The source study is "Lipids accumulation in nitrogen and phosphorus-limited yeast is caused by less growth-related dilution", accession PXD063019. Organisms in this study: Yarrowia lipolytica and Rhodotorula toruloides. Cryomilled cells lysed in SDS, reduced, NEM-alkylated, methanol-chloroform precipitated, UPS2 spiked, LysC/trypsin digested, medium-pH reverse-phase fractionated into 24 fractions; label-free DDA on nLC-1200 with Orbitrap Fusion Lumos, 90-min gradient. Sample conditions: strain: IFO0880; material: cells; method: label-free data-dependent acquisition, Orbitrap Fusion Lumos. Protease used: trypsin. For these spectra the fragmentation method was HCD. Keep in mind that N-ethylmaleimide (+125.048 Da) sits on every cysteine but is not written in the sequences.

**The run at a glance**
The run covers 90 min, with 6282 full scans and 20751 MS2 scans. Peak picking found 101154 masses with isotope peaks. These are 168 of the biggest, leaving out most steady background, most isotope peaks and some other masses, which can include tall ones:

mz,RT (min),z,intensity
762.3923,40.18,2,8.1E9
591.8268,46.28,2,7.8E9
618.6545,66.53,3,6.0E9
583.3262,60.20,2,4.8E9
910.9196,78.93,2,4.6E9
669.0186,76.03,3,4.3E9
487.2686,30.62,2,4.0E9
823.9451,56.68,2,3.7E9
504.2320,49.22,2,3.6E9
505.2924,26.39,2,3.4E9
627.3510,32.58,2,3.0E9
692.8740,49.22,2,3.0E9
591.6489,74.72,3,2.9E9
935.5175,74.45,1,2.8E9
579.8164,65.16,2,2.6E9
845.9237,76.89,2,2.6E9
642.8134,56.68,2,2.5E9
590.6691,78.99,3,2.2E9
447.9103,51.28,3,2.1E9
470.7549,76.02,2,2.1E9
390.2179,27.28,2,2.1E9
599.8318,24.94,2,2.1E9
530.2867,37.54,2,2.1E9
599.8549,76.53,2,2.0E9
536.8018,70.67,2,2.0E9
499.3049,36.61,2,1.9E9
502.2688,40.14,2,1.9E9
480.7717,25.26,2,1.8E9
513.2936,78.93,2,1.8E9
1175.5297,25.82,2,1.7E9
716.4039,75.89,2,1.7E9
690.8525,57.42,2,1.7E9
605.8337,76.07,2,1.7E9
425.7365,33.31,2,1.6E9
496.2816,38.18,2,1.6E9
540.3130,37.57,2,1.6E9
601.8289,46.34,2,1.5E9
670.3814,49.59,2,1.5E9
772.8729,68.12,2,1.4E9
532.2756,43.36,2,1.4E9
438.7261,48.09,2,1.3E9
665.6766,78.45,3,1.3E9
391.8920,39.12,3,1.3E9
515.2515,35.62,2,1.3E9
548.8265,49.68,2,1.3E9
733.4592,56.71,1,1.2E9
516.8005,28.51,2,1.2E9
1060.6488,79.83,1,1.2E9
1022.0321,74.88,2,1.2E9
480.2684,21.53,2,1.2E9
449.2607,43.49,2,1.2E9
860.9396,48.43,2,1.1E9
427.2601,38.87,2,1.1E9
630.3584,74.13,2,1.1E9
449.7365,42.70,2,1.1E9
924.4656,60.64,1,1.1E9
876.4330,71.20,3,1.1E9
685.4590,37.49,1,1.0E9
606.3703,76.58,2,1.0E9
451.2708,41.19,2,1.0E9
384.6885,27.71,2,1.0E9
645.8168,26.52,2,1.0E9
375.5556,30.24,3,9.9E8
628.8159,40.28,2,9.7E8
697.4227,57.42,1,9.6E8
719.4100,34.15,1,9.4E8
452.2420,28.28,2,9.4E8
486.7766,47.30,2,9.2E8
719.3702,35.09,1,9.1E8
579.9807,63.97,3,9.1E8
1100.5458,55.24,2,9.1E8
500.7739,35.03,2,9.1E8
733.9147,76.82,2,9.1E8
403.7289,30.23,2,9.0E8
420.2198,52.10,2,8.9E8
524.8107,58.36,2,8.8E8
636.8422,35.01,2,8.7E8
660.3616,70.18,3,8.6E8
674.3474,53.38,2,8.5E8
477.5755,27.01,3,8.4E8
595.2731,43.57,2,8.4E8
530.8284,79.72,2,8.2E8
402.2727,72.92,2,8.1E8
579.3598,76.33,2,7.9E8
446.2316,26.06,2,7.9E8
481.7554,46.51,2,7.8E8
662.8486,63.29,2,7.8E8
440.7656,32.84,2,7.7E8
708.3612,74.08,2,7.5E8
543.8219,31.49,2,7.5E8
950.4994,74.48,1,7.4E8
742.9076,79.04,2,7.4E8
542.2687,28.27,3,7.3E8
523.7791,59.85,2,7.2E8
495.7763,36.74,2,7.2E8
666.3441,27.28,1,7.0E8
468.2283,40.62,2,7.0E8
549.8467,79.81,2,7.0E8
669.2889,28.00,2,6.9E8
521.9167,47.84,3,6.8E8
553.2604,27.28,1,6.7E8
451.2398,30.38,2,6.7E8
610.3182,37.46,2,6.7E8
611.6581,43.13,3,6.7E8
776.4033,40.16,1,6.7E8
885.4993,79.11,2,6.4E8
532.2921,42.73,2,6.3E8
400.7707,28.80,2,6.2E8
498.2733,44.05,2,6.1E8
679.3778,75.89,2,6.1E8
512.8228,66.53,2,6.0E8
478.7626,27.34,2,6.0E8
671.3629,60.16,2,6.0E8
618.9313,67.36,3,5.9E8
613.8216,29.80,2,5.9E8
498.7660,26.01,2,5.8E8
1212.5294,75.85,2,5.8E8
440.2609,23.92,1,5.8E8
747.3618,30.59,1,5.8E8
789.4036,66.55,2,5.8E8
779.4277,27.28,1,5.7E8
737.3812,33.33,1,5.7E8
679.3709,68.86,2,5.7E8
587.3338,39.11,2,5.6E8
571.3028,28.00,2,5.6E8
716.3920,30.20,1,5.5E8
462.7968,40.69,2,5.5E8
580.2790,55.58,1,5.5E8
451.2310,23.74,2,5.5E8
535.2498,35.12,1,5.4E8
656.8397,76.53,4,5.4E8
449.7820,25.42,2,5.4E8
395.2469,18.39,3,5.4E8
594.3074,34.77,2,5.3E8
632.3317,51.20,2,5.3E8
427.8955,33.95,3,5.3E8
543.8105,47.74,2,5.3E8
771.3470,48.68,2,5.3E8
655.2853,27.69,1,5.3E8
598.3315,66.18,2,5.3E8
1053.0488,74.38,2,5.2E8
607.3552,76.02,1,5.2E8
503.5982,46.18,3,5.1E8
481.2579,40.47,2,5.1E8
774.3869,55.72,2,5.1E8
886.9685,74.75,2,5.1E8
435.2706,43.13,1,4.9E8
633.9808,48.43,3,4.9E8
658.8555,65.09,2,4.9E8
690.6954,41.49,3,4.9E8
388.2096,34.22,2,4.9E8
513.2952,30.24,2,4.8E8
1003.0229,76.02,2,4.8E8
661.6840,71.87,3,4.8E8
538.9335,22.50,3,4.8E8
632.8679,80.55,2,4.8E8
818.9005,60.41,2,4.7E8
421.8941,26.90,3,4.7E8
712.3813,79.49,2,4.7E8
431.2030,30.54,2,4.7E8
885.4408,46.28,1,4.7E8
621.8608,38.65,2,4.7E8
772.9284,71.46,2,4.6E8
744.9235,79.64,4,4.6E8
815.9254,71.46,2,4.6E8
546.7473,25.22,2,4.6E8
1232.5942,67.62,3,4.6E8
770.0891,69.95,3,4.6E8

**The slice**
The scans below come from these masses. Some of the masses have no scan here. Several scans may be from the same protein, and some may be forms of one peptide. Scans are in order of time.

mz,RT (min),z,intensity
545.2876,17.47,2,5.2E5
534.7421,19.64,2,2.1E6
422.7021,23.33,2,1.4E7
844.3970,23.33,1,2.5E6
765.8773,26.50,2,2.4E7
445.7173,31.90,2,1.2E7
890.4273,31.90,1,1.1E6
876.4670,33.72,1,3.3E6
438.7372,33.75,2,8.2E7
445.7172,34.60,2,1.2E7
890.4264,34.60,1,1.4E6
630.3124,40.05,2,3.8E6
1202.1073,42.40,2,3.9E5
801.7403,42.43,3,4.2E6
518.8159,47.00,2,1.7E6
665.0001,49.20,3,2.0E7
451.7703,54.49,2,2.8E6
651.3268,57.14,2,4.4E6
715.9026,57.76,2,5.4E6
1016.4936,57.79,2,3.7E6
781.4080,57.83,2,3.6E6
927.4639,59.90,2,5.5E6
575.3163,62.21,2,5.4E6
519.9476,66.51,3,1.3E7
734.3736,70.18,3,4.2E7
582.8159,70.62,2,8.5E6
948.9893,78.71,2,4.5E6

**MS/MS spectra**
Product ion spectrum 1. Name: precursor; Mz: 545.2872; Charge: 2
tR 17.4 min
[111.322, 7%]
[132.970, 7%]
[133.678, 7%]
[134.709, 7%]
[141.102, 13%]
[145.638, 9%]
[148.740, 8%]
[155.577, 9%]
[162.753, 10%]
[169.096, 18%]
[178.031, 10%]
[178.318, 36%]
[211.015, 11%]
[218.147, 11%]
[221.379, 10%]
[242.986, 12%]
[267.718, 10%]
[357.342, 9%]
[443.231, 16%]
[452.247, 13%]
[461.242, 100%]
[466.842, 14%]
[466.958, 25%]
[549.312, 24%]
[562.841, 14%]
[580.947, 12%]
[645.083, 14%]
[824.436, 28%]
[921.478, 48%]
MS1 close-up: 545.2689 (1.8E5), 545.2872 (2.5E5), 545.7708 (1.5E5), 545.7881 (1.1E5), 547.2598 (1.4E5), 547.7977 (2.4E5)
Assigned peaks:
a2 141.102
b2 169.096
y2 218.147
y9^2 461.242
y5 549.312
y8 824.436
y9 921.478
Peptide matches:
#1 PAPSTSPPHAK, 0.75

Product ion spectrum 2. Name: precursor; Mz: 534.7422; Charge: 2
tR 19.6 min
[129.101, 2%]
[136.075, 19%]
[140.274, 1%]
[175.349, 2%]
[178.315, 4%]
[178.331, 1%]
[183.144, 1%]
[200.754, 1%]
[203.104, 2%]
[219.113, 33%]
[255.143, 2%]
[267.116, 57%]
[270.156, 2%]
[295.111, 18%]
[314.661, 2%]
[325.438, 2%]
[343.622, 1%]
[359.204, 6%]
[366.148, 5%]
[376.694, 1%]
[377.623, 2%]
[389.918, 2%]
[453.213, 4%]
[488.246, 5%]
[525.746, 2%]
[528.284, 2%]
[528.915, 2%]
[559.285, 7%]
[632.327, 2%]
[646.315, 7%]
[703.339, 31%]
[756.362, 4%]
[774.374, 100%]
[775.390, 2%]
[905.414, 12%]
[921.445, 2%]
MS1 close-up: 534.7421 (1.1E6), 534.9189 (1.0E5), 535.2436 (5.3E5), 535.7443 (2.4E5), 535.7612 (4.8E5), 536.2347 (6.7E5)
Assigned peaks:
immonium Y 136.075
y2-17 255.143
a2 267.116
b2 295.111
y3 359.204
b3 366.148
y9^2 453.213
y4 488.246
y5 559.285
y6 646.315
y7 703.339
y8-18 756.362
y8 774.374
y9 905.414
Peptide matches:
#1 YMAGSAESPR, 0.99

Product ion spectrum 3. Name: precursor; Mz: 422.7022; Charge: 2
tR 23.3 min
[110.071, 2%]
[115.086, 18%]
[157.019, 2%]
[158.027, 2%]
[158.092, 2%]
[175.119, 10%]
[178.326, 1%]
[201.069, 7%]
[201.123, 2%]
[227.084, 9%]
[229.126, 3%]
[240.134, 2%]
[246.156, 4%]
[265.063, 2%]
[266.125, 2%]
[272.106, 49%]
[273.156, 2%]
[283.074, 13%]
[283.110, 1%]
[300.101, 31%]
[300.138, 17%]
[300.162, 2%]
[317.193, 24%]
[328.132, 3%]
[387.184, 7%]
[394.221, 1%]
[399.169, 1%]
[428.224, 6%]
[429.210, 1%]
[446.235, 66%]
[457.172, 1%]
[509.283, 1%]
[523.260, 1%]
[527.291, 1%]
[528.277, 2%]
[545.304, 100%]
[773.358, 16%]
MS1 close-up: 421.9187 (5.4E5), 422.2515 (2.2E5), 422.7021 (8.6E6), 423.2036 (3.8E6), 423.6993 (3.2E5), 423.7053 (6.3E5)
Assigned peaks:
y1-17 158.092
y1 175.119
y2 246.156
a2 272.106
y5^2 273.156
b2 300.101
int CV-28 300.138
y3 317.193
int CV 328.132
y6^2 387.184
b3 399.169
y4-18 428.224
y4-17 429.210
y4 446.235
int CVE 457.172
y5-18 527.291
y5-17 528.277
y5 545.304
y6 773.358
Peptide matches:
#1 ACVEAAR, 0.99

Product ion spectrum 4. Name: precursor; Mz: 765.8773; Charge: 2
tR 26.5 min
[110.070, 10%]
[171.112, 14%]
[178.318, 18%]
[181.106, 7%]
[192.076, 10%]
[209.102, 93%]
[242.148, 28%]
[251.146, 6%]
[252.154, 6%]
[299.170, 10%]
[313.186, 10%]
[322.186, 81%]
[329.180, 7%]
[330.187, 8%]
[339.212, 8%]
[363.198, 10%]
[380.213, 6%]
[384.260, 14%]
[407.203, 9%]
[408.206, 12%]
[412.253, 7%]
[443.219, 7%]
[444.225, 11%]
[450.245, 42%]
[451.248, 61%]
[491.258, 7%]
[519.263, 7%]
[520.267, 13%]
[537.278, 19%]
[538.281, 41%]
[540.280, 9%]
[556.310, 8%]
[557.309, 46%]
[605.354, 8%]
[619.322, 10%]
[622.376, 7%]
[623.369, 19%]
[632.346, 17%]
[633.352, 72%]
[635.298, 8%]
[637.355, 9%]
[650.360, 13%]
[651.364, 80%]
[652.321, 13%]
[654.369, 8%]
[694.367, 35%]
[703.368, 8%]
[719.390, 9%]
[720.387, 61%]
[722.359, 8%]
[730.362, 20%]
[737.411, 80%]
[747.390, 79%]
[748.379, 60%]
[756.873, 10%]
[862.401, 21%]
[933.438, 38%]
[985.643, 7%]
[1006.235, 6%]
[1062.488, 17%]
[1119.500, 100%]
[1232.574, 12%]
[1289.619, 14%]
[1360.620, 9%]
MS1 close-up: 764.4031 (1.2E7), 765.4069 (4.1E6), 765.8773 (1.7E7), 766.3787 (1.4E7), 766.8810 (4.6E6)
Assigned peaks:
b2 171.112
b3 242.148
b4 299.170
int AAGL 313.186
y3 363.198
a5 384.260
b5 412.253
y4 491.258
y5 619.322
y6-17 730.362
precursor-18^2 756.873
y7 862.401
y8 933.438
y9 1062.488
y10 1119.500
y11 1232.574
y12 1289.619
y13 1360.620
Peptide matches:
#1 VAAGLGEADQQQSTR, 0.99

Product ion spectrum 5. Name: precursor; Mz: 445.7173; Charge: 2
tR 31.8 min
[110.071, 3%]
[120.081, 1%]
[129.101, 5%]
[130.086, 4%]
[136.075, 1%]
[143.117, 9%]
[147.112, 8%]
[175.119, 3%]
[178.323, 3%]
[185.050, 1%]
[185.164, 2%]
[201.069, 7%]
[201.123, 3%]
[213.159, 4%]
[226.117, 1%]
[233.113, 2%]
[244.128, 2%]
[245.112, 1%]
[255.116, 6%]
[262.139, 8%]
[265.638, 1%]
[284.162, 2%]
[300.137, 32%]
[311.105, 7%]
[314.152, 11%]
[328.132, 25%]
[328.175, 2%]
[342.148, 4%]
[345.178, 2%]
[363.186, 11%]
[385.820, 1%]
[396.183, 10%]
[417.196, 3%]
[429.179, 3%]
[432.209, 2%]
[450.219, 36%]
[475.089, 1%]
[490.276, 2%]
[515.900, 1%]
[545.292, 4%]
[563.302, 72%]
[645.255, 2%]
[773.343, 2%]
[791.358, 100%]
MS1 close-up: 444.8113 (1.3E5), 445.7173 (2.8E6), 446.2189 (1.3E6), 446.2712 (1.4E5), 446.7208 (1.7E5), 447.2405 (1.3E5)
Assigned peaks:
y1-18 129.101
y1-17 130.086
y1 147.112
int IS 201.123
y2-18 244.128
y2-17 245.112
y2 262.139
a2 300.137
int CI-28 314.152
b2 328.132
int CI 342.148
y3-18 345.178
y3 363.186
y6^2 396.183
int ISTD 417.196
int CIS 429.179
y4-18 432.209
y4 450.219
y5-18 545.292
y5 563.302
y6-18 773.343
y6 791.358
Peptide matches:
#1 VCISTDK, 0.99

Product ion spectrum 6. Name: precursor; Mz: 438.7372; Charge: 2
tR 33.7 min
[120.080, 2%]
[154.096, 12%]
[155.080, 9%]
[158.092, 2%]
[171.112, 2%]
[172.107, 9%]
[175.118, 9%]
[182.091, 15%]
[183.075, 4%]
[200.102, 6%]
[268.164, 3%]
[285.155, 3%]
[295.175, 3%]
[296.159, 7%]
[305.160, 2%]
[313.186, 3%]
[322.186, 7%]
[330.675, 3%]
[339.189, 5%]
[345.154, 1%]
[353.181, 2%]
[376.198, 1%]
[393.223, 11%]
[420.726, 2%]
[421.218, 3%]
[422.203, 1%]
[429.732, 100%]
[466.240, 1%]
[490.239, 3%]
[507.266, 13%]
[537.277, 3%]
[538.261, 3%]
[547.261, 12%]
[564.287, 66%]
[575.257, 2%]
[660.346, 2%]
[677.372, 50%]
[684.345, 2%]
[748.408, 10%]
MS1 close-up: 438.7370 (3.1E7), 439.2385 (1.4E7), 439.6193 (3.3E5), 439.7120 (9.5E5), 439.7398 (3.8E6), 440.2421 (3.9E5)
Assigned peaks:
immonium F 120.080
y1-17 158.092
int LG 171.112
a2 172.107
y1 175.118
b2-18 182.091
b2-17 183.075
b2 200.102
int LGN 285.155
b3-18 295.175
b3-17 296.159
y2-17 305.160
b3 313.186
y2 322.186
y6-17^2 330.675
y6^2 339.189
b4-17 353.181
y3-17 376.198
y3 393.223
precursor-18^2 429.732
b5-18 466.240
y4-17 490.239
y4 507.266
b6-18 537.277
b6-17 538.261
y5-17 547.261
y5 564.287
y6-17 660.346
y6 677.372
b7-18 684.345
y7 748.408
Peptide matches:
#1 QALGNAFR, 0.99

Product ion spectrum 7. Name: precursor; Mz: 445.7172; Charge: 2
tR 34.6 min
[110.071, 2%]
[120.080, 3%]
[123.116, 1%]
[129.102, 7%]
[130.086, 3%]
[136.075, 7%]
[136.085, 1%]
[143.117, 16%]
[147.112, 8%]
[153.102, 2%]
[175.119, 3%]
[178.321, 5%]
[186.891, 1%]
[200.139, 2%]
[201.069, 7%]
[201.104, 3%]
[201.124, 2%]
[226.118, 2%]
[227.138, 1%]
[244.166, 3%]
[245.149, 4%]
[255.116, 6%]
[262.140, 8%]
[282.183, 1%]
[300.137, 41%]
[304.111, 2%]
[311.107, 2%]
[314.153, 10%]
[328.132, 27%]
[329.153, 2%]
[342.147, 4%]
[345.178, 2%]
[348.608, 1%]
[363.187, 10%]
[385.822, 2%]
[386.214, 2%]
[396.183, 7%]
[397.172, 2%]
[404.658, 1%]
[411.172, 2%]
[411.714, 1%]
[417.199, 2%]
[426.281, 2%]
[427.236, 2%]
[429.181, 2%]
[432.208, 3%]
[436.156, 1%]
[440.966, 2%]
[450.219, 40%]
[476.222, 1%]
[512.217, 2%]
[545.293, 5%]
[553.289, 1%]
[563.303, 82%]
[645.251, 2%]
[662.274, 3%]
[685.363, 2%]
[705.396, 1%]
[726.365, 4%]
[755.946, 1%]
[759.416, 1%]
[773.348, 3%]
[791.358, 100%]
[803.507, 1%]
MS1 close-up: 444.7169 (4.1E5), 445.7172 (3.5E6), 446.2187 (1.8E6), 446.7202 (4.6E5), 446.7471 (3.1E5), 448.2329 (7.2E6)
Same precursor as scan 5, but 3 min later. Shared peaks include scan 5's b2, y1, y2, y3, y4, y5, y6 and y6^2.
Assigned peaks:
y1-18 129.102
y1-17 130.086
y1 147.112
int IS 201.124
y2 262.140
a2 300.137
int STD 304.111
int CI-28 314.153
b2 328.132
int CI 342.147
y3-18 345.178
y3 363.187
y6^2 396.183
int CIS-18 411.172
int ISTD 417.199
int CIS 429.181
y4-18 432.208
y4 450.219
y5-18 545.293
y5 563.303
y6-18 773.348
y6 791.358
Peptide matches:
#1 VCISTDK, 0.99

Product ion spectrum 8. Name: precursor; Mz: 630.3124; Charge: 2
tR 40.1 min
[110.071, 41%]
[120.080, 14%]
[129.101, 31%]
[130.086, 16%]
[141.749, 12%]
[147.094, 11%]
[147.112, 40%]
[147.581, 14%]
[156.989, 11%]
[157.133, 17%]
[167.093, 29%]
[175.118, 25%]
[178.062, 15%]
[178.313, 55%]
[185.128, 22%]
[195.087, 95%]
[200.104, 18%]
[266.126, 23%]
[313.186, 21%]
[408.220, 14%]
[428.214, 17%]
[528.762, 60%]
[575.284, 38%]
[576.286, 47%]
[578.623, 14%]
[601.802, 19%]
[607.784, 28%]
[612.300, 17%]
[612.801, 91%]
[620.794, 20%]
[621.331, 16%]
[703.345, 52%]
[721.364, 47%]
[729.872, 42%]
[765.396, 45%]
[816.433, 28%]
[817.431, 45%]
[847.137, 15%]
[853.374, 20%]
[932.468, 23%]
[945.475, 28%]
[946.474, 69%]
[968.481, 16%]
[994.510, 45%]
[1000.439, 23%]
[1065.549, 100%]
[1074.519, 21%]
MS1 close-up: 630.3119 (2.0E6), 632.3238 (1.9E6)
Assigned peaks: none made
Peptide matches: no reliable match

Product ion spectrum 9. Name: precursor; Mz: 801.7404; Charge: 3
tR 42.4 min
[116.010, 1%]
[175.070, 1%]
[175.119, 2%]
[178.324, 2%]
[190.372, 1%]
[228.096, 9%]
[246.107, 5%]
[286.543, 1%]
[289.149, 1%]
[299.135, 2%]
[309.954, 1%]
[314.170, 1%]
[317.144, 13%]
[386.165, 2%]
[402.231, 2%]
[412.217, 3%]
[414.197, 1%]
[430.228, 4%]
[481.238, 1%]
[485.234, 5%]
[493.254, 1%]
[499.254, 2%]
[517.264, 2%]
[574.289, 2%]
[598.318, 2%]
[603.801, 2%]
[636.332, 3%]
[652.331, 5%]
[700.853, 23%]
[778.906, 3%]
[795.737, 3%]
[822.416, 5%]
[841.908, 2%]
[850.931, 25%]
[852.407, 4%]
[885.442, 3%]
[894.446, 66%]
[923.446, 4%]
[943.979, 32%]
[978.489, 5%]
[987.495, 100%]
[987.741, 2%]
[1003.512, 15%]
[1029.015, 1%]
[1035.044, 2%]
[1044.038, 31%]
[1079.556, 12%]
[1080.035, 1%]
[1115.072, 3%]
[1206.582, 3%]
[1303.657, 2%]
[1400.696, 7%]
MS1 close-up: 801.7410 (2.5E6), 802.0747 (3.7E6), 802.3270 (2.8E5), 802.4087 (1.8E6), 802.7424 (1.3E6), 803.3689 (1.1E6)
Assigned peaks:
b2 175.070
y1 175.119
b3-18 228.096
b3 246.107
a4 289.149
b4-18 299.135
b4 317.144
a5 402.231
b5-18 412.217
b5 430.228
b11-18^2 493.254
b6-18 499.254
b6 517.264
b7-18 598.318
y12^2 603.801
y6 636.332
y13^2 652.331
y14^2 700.853
y15^2 778.906
precursor-18^3 795.737
y16^2 822.416
y17^2 850.931
y8 852.407
y18-18^2 885.442
y18^2 894.446
y9 923.446
y19^2 943.979
y20-18^2 978.489
y20^2 987.495
b11 1003.512
y21-18^2 1035.044
y21^2 1044.038
y22^2 1079.556
y12 1206.582
y13 1303.657
y14 1400.696
Peptide matches:
#1 SSAALSVSGSRPPPSVASESSSSIR, 0.99

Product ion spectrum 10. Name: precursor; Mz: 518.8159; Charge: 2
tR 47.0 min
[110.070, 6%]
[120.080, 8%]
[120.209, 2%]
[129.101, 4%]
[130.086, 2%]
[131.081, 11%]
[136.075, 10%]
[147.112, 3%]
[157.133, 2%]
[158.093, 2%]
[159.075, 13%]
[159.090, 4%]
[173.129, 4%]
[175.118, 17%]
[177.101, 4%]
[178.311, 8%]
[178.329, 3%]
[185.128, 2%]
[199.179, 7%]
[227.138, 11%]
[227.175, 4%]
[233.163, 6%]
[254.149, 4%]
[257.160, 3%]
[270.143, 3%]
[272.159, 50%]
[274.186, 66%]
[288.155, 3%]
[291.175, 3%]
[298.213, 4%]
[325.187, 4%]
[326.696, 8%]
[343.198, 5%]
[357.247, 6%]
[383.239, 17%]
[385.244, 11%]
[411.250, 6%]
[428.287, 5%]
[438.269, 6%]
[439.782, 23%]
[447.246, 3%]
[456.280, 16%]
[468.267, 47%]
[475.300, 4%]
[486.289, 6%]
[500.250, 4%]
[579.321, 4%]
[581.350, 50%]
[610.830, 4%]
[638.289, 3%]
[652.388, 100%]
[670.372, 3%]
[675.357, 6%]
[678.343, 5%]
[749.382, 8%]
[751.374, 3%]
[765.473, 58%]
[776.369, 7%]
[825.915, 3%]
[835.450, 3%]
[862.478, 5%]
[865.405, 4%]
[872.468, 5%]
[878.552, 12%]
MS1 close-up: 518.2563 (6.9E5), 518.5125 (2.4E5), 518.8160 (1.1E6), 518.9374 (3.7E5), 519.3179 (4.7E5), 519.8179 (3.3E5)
Assigned peaks:
immonium H 110.070
a2 131.081
int AL-28 157.133
y1-17 158.093
b2 159.075
y1 175.118
int AL 185.128
int LL-28 199.179
int LL 227.175
b3-18 254.149
y2-17 257.160
b3 272.159
y2 274.186
y5^2 291.175
int ALL 298.213
y6^2 326.696
a4 357.247
y7^2 383.239
b4 385.244
y3 411.250
a5 428.287
b5-18 438.269
y8^2 439.782
b5 456.280
y4 468.267
y9^2 475.300
y5 581.350
y6 652.388
y7 765.473
y8 878.552
Peptide matches:
#1 SALLAIGHVR, 0.99

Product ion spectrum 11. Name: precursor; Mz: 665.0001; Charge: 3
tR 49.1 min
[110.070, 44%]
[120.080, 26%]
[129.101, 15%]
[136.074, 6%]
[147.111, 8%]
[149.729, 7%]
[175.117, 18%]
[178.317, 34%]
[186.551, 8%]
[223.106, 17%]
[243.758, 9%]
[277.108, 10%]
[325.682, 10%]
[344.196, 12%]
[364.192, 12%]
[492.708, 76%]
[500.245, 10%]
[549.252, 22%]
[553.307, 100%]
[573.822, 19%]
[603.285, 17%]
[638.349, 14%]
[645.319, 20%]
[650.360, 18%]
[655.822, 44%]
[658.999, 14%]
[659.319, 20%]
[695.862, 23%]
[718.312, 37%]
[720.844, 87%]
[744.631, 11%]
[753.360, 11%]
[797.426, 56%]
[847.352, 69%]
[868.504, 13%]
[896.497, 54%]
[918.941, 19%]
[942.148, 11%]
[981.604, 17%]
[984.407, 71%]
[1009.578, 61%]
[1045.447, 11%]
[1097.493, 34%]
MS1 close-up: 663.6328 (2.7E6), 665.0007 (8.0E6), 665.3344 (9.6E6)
Assigned peaks:
immonium H 110.070
immonium F 120.080
y1 175.117
b6^2 325.682
int PFV 344.196
y8^2 492.708
y9^2 549.252
b5 553.307
b10^2 573.822
y5 603.285
b11^2 638.349
b6 650.360
precursor-18^3 658.999
precursor-17^3 659.319
b12^2 695.862
y6 718.312
y12^2 720.844
b7 797.426
y7 847.352
a8 868.504
b8 896.497
y16^2 918.941
y8 984.407
b9 1009.578
y9 1097.493
Peptide matches:
#1 RPLADPFVLHEDEQGNR, 0.99

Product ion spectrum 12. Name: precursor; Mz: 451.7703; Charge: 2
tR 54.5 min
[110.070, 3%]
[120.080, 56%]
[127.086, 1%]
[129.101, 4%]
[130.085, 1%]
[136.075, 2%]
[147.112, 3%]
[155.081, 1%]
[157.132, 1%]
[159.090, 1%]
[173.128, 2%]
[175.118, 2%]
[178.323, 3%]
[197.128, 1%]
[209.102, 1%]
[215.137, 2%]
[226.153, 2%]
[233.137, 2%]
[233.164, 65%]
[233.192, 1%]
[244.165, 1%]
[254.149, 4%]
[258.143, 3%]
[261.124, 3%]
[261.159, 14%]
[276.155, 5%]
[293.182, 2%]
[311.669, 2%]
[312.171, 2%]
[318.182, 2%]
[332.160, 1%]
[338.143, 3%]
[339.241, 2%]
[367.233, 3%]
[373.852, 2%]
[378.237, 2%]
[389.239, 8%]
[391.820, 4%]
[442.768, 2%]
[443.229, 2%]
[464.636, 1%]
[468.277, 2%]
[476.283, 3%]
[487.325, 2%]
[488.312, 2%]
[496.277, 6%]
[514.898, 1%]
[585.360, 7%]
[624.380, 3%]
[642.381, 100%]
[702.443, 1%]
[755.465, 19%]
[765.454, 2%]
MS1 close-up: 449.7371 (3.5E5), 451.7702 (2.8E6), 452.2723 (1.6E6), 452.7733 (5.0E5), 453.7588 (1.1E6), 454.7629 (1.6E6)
Assigned peaks:
immonium F 120.080
int GP-28 127.086
y1-18 129.101
y1-17 130.085
y1 147.112
int GP 155.081
int PV 197.128
a2 233.164
int GPV 254.149
y2-18 258.143
b2 261.159
y2 276.155
y5^2 293.182
b3 318.182
int LGPV 367.233
y7^2 378.237
y3 389.239
precursor-18^2 442.768
y4 488.312
y5 585.360
y6-18 624.380
y6 642.381
y7 755.465
Peptide matches:
#1 FLGPVLEK, 0.99

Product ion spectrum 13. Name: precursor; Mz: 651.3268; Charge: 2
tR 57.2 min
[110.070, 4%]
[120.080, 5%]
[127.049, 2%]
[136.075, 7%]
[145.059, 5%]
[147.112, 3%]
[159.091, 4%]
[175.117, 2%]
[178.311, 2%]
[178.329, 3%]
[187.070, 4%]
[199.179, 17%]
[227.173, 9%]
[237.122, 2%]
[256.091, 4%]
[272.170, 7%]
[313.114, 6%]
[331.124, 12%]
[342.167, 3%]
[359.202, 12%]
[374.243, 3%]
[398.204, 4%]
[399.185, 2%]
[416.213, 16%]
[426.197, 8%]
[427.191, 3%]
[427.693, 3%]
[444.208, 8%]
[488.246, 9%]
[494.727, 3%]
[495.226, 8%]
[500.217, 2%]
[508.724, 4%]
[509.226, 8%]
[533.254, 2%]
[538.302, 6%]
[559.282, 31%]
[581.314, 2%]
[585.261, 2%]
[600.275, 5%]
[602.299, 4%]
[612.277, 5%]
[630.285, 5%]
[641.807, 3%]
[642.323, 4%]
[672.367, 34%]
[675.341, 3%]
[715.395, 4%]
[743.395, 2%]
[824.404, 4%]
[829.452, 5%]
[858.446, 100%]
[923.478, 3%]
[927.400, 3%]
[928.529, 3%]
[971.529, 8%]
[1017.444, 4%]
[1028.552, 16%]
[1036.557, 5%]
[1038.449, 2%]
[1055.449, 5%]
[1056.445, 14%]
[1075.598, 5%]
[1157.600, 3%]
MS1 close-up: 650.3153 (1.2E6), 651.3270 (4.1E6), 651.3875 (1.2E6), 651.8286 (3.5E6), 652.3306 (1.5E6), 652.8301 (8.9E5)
Assigned peaks:
b2-18 127.049
b2 145.059
immonium W 159.091
y1 175.117
int EG 187.070
b3-18 256.091
y2 272.170
b4-18 313.114
b4 331.124
y3 359.202
a5 416.213
b5-18 426.197
b5 444.208
y4 488.246
y5 559.282
b6-18 612.277
b6 630.285
precursor-18^2 642.323
y6 672.367
y7 858.446
y8 971.529
y9 1028.552
y10 1157.600
Peptide matches:
#1 GSEGIWLAESPR, 0.99

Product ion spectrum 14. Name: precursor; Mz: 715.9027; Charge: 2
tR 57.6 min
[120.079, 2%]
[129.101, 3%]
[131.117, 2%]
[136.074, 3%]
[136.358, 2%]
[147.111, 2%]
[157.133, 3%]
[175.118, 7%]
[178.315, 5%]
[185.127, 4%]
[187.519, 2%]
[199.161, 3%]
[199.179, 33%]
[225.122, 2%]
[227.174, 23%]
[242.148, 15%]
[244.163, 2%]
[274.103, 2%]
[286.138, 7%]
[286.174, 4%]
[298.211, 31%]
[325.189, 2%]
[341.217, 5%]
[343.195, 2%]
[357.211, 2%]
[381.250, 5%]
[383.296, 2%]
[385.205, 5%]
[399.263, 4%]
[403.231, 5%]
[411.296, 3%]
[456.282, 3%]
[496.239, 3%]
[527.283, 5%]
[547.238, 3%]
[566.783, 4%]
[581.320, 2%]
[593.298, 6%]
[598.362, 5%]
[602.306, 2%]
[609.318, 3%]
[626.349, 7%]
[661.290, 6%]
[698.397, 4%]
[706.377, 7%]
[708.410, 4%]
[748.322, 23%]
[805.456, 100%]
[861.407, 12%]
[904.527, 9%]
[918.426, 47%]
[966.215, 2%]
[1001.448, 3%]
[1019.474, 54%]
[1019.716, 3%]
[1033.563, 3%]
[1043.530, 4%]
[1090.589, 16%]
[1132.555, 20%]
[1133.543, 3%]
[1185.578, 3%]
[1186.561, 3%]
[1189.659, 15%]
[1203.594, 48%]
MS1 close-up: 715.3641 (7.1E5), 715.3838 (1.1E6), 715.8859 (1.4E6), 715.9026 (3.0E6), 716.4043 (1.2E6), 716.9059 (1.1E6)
Assigned peaks:
y1 175.118
b2-17 225.122
b2 242.148
int VGE 286.138
b3 341.217
int VGEV 385.205
y7^2 403.231
b5 527.283
b6-17 609.318
b6 626.349
b7-17 706.377
y6 708.410
y7 805.456
y8 904.527
y9 1033.563
y10 1090.589
y11 1189.659
Peptide matches:
#1 LQVGEVPPPPIER, 0.99

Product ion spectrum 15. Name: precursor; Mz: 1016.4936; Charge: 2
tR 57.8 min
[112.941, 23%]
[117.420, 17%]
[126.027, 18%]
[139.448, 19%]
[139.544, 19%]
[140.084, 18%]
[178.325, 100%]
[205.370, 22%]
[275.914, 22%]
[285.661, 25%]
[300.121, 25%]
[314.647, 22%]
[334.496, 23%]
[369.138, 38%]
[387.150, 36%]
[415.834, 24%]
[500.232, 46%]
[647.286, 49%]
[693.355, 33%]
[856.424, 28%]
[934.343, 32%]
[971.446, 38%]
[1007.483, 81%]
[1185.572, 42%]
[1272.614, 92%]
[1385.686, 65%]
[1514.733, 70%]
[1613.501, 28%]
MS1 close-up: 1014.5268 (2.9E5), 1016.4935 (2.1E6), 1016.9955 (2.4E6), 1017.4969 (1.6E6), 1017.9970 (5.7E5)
Assigned peaks:
b3-18 300.121
b4-18 387.150
b5-18 500.232
b6 647.286
y13^2 693.355
y8 856.424
y9 971.446
precursor-18^2 1007.483
y11 1185.572
y12 1272.614
y13 1385.686
y14 1514.733
Peptide matches:
#1 [Acetyl]-SSTSIELSTLDHTSTAPSR, 0.90

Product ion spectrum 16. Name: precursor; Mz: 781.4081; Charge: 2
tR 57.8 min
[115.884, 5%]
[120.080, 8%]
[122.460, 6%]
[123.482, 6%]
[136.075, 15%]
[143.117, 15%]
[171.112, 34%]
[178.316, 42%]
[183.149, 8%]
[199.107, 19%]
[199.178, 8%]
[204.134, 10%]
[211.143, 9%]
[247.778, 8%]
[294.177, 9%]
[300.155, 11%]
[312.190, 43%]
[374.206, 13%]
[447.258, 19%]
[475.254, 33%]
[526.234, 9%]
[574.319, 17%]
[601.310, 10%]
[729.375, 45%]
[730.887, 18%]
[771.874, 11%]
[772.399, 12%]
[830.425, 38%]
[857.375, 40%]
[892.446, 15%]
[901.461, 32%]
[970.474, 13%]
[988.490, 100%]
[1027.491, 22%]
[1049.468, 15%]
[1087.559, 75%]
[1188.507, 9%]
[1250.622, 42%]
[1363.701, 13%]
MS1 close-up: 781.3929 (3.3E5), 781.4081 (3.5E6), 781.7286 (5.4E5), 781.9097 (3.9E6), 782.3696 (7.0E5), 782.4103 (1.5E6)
Assigned peaks:
immonium Y 136.075
a2 171.112
int PL-28 183.149
b2 199.107
y2 204.134
int PL 211.143
b3-18 294.177
b3 312.190
int PLY 374.206
a4 447.258
b4 475.254
b5 574.319
y7 729.375
y14^2 730.887
precursor-18^2 772.399
y8 830.425
y9 901.461
y10-18 970.474
y10 988.490
y11 1087.559
y12 1250.622
y13 1363.701
Peptide matches:
#1 TPLYVSATPAELDGK, 0.99

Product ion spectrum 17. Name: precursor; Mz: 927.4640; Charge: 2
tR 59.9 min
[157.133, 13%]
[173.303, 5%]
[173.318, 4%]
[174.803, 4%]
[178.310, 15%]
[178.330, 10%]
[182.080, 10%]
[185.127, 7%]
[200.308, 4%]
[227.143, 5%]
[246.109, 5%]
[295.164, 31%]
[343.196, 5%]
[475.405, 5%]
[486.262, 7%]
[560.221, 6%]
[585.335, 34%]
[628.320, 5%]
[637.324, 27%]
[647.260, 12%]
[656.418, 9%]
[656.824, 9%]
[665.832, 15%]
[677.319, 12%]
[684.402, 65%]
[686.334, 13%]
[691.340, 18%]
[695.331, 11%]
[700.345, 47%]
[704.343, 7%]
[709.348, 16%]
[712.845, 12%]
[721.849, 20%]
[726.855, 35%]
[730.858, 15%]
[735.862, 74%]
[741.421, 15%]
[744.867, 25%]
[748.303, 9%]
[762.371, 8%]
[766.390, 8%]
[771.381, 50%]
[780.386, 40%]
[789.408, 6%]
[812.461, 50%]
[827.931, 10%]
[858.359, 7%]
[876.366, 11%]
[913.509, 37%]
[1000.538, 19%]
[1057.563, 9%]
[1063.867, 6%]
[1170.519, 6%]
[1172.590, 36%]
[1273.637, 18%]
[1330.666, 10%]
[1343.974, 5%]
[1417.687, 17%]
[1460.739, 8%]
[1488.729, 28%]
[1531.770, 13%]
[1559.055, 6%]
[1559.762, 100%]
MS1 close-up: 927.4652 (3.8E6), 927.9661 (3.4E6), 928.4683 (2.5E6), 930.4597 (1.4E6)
Assigned peaks:
int AI-28 157.133
y1 182.080
int AI 185.127
int TSG 246.109
y2 295.164
int SAAI 343.196
b4 486.262
b5 585.335
b13-18^2 628.320
b13^2 637.324
b14-18^2 656.824
b14^2 665.832
b6 684.402
b15-18^2 700.345
b15^2 709.348
b16-18^2 735.862
b7 741.421
b16^2 744.867
b17-18^2 771.381
b17^2 780.386
b8 812.461
b9 913.509
b10 1000.538
b11 1057.563
y13 1170.519
b12 1172.590
b13 1273.637
b14 1330.666
b15 1417.687
a16 1460.739
b16 1488.729
a17 1531.770
b17 1559.762
Peptide matches:
#1 DRLTVVGATSGDTGSAAIY, 0.99

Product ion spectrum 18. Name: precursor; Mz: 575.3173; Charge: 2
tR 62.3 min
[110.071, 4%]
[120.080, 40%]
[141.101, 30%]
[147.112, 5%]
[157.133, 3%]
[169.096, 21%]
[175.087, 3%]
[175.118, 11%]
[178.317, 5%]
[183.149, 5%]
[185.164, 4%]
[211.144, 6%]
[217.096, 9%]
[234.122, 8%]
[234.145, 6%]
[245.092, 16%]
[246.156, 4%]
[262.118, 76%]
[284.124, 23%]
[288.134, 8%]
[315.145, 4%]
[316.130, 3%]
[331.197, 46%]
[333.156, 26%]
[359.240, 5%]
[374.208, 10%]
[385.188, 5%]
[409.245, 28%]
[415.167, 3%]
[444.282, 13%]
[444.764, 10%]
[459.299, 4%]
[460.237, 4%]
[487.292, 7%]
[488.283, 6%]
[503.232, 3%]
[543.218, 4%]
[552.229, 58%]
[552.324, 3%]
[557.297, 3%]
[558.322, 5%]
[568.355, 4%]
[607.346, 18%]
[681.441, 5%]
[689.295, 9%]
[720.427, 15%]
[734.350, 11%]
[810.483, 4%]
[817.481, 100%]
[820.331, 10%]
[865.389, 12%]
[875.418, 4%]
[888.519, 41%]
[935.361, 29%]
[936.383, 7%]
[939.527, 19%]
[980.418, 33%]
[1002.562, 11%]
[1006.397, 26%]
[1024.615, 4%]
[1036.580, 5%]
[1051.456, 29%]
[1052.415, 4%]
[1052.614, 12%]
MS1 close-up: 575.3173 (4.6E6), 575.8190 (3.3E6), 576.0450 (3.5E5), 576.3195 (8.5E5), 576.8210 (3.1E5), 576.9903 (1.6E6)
Assigned peaks:
immonium F 120.080
int AP-28 141.101
y1 147.112
int AP 169.096
int PI-28 183.149
int PI 211.144
a2 234.122
y2 234.145
b2-17 245.092
b2 262.118
b3-18 315.145
b3-17 316.130
y3 331.197
b3 333.156
int PIY 374.208
y7^2 409.245
y4 444.282
y8^2 444.764
int PIYL 487.292
y5 607.346
y6 720.427
y7 817.481
y8 888.519
y9 1002.562
Peptide matches:
#1 FNAPIYLPSK, 0.99

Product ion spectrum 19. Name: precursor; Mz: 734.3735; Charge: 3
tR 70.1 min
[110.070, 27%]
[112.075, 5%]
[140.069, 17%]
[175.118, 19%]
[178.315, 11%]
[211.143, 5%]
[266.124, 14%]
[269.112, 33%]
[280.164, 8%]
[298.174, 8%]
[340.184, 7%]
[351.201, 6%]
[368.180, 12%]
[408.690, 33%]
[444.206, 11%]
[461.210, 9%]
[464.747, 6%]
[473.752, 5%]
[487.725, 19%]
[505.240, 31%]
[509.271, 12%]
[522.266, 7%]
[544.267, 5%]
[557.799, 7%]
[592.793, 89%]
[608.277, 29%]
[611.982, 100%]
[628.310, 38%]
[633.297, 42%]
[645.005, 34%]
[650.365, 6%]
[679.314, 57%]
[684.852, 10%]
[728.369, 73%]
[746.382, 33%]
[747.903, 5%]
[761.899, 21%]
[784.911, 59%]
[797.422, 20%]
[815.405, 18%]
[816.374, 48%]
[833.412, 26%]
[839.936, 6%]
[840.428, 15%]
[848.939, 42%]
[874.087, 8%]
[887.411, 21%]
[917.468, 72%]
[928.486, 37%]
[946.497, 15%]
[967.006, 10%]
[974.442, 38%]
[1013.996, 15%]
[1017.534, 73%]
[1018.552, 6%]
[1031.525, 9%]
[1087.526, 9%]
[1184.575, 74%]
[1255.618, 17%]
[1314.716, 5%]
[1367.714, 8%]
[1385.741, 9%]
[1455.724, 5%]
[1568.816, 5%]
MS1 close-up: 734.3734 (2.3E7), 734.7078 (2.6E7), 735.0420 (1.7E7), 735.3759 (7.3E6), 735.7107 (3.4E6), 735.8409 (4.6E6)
Assigned peaks:
immonium H 110.070
a1 112.075
b1 140.069
y1 175.118
int PL 211.143
int HQ 266.124
b2 269.112
int PLS-18 280.164
int PLS 298.174
a3 340.184
b3 368.180
y7^2 408.690
y8^2 444.206
y4 461.210
b8-18^2 464.747
b8^2 473.752
y9^2 487.725
b4 505.240
b9^2 509.271
y10^2 544.267
b10^2 557.799
y11^2 592.793
y5 608.277
y17^3 611.982
y12^2 628.310
b5 633.297
y18^3 645.005
y6 679.314
y13^2 684.852
y14^2 728.369
b6 746.382
b14^2 761.899
y15^2 784.911
b15^2 797.422
b7-18 815.405
y7 816.374
b7 833.412
y16-18^2 839.936
y16-17^2 840.428
y16^2 848.939
y8 887.411
y17^2 917.468
b8-18 928.486
b8 946.497
y18^2 967.006
y9 974.442
b19^2 1013.996
b9 1017.534
y19^2 1031.525
y10 1087.526
y11 1184.575
y12 1255.618
b13 1385.741
y14 1455.724
y15 1568.816
Peptide matches:
#1 [Acetyl]-PEVHQLSIAPLSAHAFNGDR, 0.99

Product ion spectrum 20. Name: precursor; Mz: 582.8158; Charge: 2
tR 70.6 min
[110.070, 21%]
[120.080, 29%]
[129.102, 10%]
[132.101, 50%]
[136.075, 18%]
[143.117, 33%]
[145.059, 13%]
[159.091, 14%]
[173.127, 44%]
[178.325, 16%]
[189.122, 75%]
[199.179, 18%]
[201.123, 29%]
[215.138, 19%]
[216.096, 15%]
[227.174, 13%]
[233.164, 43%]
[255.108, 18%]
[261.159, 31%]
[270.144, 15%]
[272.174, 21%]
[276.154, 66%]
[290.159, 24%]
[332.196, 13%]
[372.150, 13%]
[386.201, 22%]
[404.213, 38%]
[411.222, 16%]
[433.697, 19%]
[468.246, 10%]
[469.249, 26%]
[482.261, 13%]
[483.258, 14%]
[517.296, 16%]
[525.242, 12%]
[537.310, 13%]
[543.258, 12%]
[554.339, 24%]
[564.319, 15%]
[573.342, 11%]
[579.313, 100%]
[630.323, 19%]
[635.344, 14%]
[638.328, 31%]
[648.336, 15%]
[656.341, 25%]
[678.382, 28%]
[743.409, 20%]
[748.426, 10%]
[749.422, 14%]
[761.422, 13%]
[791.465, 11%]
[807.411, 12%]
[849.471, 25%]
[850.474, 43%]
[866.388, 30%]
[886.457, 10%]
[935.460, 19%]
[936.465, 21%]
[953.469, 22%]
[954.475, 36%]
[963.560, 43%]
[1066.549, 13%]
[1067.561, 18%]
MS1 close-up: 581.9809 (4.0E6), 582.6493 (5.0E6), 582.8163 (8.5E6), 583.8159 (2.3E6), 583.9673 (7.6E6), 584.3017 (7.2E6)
Assigned peaks:
immonium F 120.080
y1 132.101
y2 189.122
int GAS 216.096
a2 233.164
b2 261.159
y3 276.154
b3 332.196
y5-18 386.201
y5 404.213
y6 517.296
b6-18 630.323
b6 648.336
b7-18 743.409
b7 761.422
y10-18 886.457
Peptide matches:
#1 LFASQTIGASGL, 0.99

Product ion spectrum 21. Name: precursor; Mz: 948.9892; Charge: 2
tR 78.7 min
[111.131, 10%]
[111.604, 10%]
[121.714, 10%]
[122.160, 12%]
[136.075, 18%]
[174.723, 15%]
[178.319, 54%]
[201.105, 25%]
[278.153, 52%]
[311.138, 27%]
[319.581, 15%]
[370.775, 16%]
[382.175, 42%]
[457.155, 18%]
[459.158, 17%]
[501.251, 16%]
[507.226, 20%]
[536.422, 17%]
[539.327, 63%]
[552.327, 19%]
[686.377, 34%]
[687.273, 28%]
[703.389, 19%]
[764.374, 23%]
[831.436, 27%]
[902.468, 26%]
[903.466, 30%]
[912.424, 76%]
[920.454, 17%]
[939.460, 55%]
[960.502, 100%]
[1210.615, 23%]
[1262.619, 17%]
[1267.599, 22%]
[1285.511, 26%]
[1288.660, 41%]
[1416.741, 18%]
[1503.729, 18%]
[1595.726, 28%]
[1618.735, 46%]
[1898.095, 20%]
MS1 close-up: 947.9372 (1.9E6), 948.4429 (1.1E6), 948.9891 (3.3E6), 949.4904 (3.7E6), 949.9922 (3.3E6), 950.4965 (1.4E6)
Assigned peaks:
immonium Y 136.075
b2 311.138
b3 382.175
b8-17 920.454
y8 960.502
y11 1288.660
y12 1416.741
Peptide matches:
#1 YFAVQSQIPYDVLEPK, 0.85

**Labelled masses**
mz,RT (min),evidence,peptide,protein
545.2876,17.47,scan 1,PAPSTSPPHAK (uncertain),"BY PROTMAP: gi|472585839|gb|EMS23381.1| R3H domain containing protein [Rhodosporidium toruloides NP11] gi|647395767|emb|CDR37452.1| RHTO0S02e15038g1_1 [Rhodosporidium toruloides] (A0A0K3CCJ3), if the peptide is right"
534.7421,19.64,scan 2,YMAGSAESPR,Glutaminase GtaA (A0A2T0A0M7)
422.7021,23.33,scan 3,ACVEAAR,threonine synthase (A0A0K3CJ45)
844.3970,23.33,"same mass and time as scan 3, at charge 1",ACVEAAR,threonine synthase (A0A0K3CJ45)
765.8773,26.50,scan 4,VAAGLGEADQQQSTR,BY PROTMAP: gi|472585839|gb|EMS23381.1| R3H domain containing protein [Rhodosporidium toruloides NP11] gi|647395767|emb|CDR37452.1| RHTO0S02e15038g1_1 [Rhodosporidium toruloides] (A0A0K3CCJ3)
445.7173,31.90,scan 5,VCISTDK,H/ACA ribonucleoprotein complex subunit GAR1 (A0A511K9L0)
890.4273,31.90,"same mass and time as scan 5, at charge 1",VCISTDK,H/ACA ribonucleoprotein complex subunit GAR1 (A0A511K9L0)
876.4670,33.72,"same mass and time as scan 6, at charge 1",QALGNAFR,threonine synthase (A0A0K3CJ45)
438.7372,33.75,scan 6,QALGNAFR,threonine synthase (A0A0K3CJ45)
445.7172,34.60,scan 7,VCISTDK,H/ACA ribonucleoprotein complex subunit GAR1 (A0A511K9L0)
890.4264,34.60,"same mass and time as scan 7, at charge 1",VCISTDK,H/ACA ribonucleoprotein complex subunit GAR1 (A0A511K9L0)
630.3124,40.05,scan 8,unlabelled,-
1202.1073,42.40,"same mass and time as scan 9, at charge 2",SSAALSVSGSRPPPSVASESSSSIR,BY PROTMAP: gi|472585839|gb|EMS23381.1| R3H domain containing protein [Rhodosporidium toruloides NP11] gi|647395767|emb|CDR37452.1| RHTO0S02e15038g1_1 [Rhodosporidium toruloides] (A0A0K3CCJ3)
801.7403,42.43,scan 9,SSAALSVSGSRPPPSVASESSSSIR,BY PROTMAP: gi|472585839|gb|EMS23381.1| R3H domain containing protein [Rhodosporidium toruloides NP11] gi|647395767|emb|CDR37452.1| RHTO0S02e15038g1_1 [Rhodosporidium toruloides] (A0A0K3CCJ3)
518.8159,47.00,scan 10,SALLAIGHVR,Glutaminase GtaA (A0A2T0A0M7)
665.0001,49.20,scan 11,RPLADPFVLHEDEQGNR,Ras guanine nucleotide exchange factor domain-containing protein (A0A2T0A3M4)
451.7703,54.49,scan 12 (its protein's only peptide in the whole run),FLGPVLEK,Thioredoxin (A0A511KIE5) (rests on one peptide)
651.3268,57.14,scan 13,GSEGIWLAESPR,Glutaminase GtaA (A0A2T0A0M7)
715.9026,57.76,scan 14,LQVGEVPPPPIER,Ras guanine nucleotide exchange factor domain-containing protein (A0A2T0A3M4)
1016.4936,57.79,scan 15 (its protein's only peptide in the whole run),[Acetyl]-SSTSIELSTLDHTSTAPSR,"BY PROTMAP: gi|472585679|gb|EMS23230.1| MFS transporter, monocarboxylic acid transporter [Rhodosporidium toruloides NP11] gi|647400634|emb|CDR46293.1| RHTO0S12e02498g1_1 [Rhodosporidium toruloides] (A0A0K3CU22) (rests on one peptide)"
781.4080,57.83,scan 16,TPLYVSATPAELDGK,Ras guanine nucleotide exchange factor domain-containing protein (A0A2T0A3M4)
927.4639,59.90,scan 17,DRLTVVGATSGDTGSAAIY,threonine synthase (A0A0K3CJ45)
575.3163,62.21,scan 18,FNAPIYLPSK,H/ACA ribonucleoprotein complex subunit GAR1 (A0A511K9L0)
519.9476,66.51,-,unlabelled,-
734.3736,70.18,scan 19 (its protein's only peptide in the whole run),[Acetyl]-PEVHQLSIAPLSAHAFNGDR,Arp2/3 complex 41 kDa subunit (A0A0K3CGT4) (rests on one peptide)
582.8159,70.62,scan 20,LFASQTIGASGL,threonine synthase (A0A0K3CJ45)
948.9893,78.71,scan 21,YFAVQSQIPYDVLEPK,threonine synthase (A0A0K3CJ45)

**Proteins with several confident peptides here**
- Scans 2, 10 and 13: 3 peptides of Glutaminase GtaA (AAT19DRAFT_10412, A0A2T0A0M7). These scans cover residues 302-311, 317-326 and 851-862 of its 901 residues.
- Scans 3, 6, 17, 20 and 21: 5 peptides of threonine synthase (FGENESH: predicted gene_11.46, A0A0K3CJ45). These scans cover residues 144-162, 250-265, 369-376, 463-469 and 631-642 of its 642 residues.
- Scans 4 and 9: 2 peptides of BY PROTMAP: gi|472585839|gb|EMS23381.1| R3H domain containing protein [Rhodosporidium toruloides NP11] gi|647395767|emb|CDR37452.1| RHTO0S02e15038g1_1 [Rhodosporidium toruloides] (FGENESH: predicted gene_5.44, A0A0K3CCJ3). These scans cover residues 2-16 and 444-468 of its 996 residues. Scan 1 may belong here too.
- Scans 5, 7 and 18: 2 peptides of H/ACA ribonucleoprotein complex subunit GAR1 (Rt10032_c02g0663, A0A511K9L0). These scans cover residues 30-39 and 76-82 of its 698 residues.
- Scans 11, 14 and 16: 3 peptides of Ras guanine nucleotide exchange factor domain-containing protein (AAT19DRAFT_16535, A0A2T0A3M4). These scans cover residues 431-447 and 699-726 of its 1269 residues.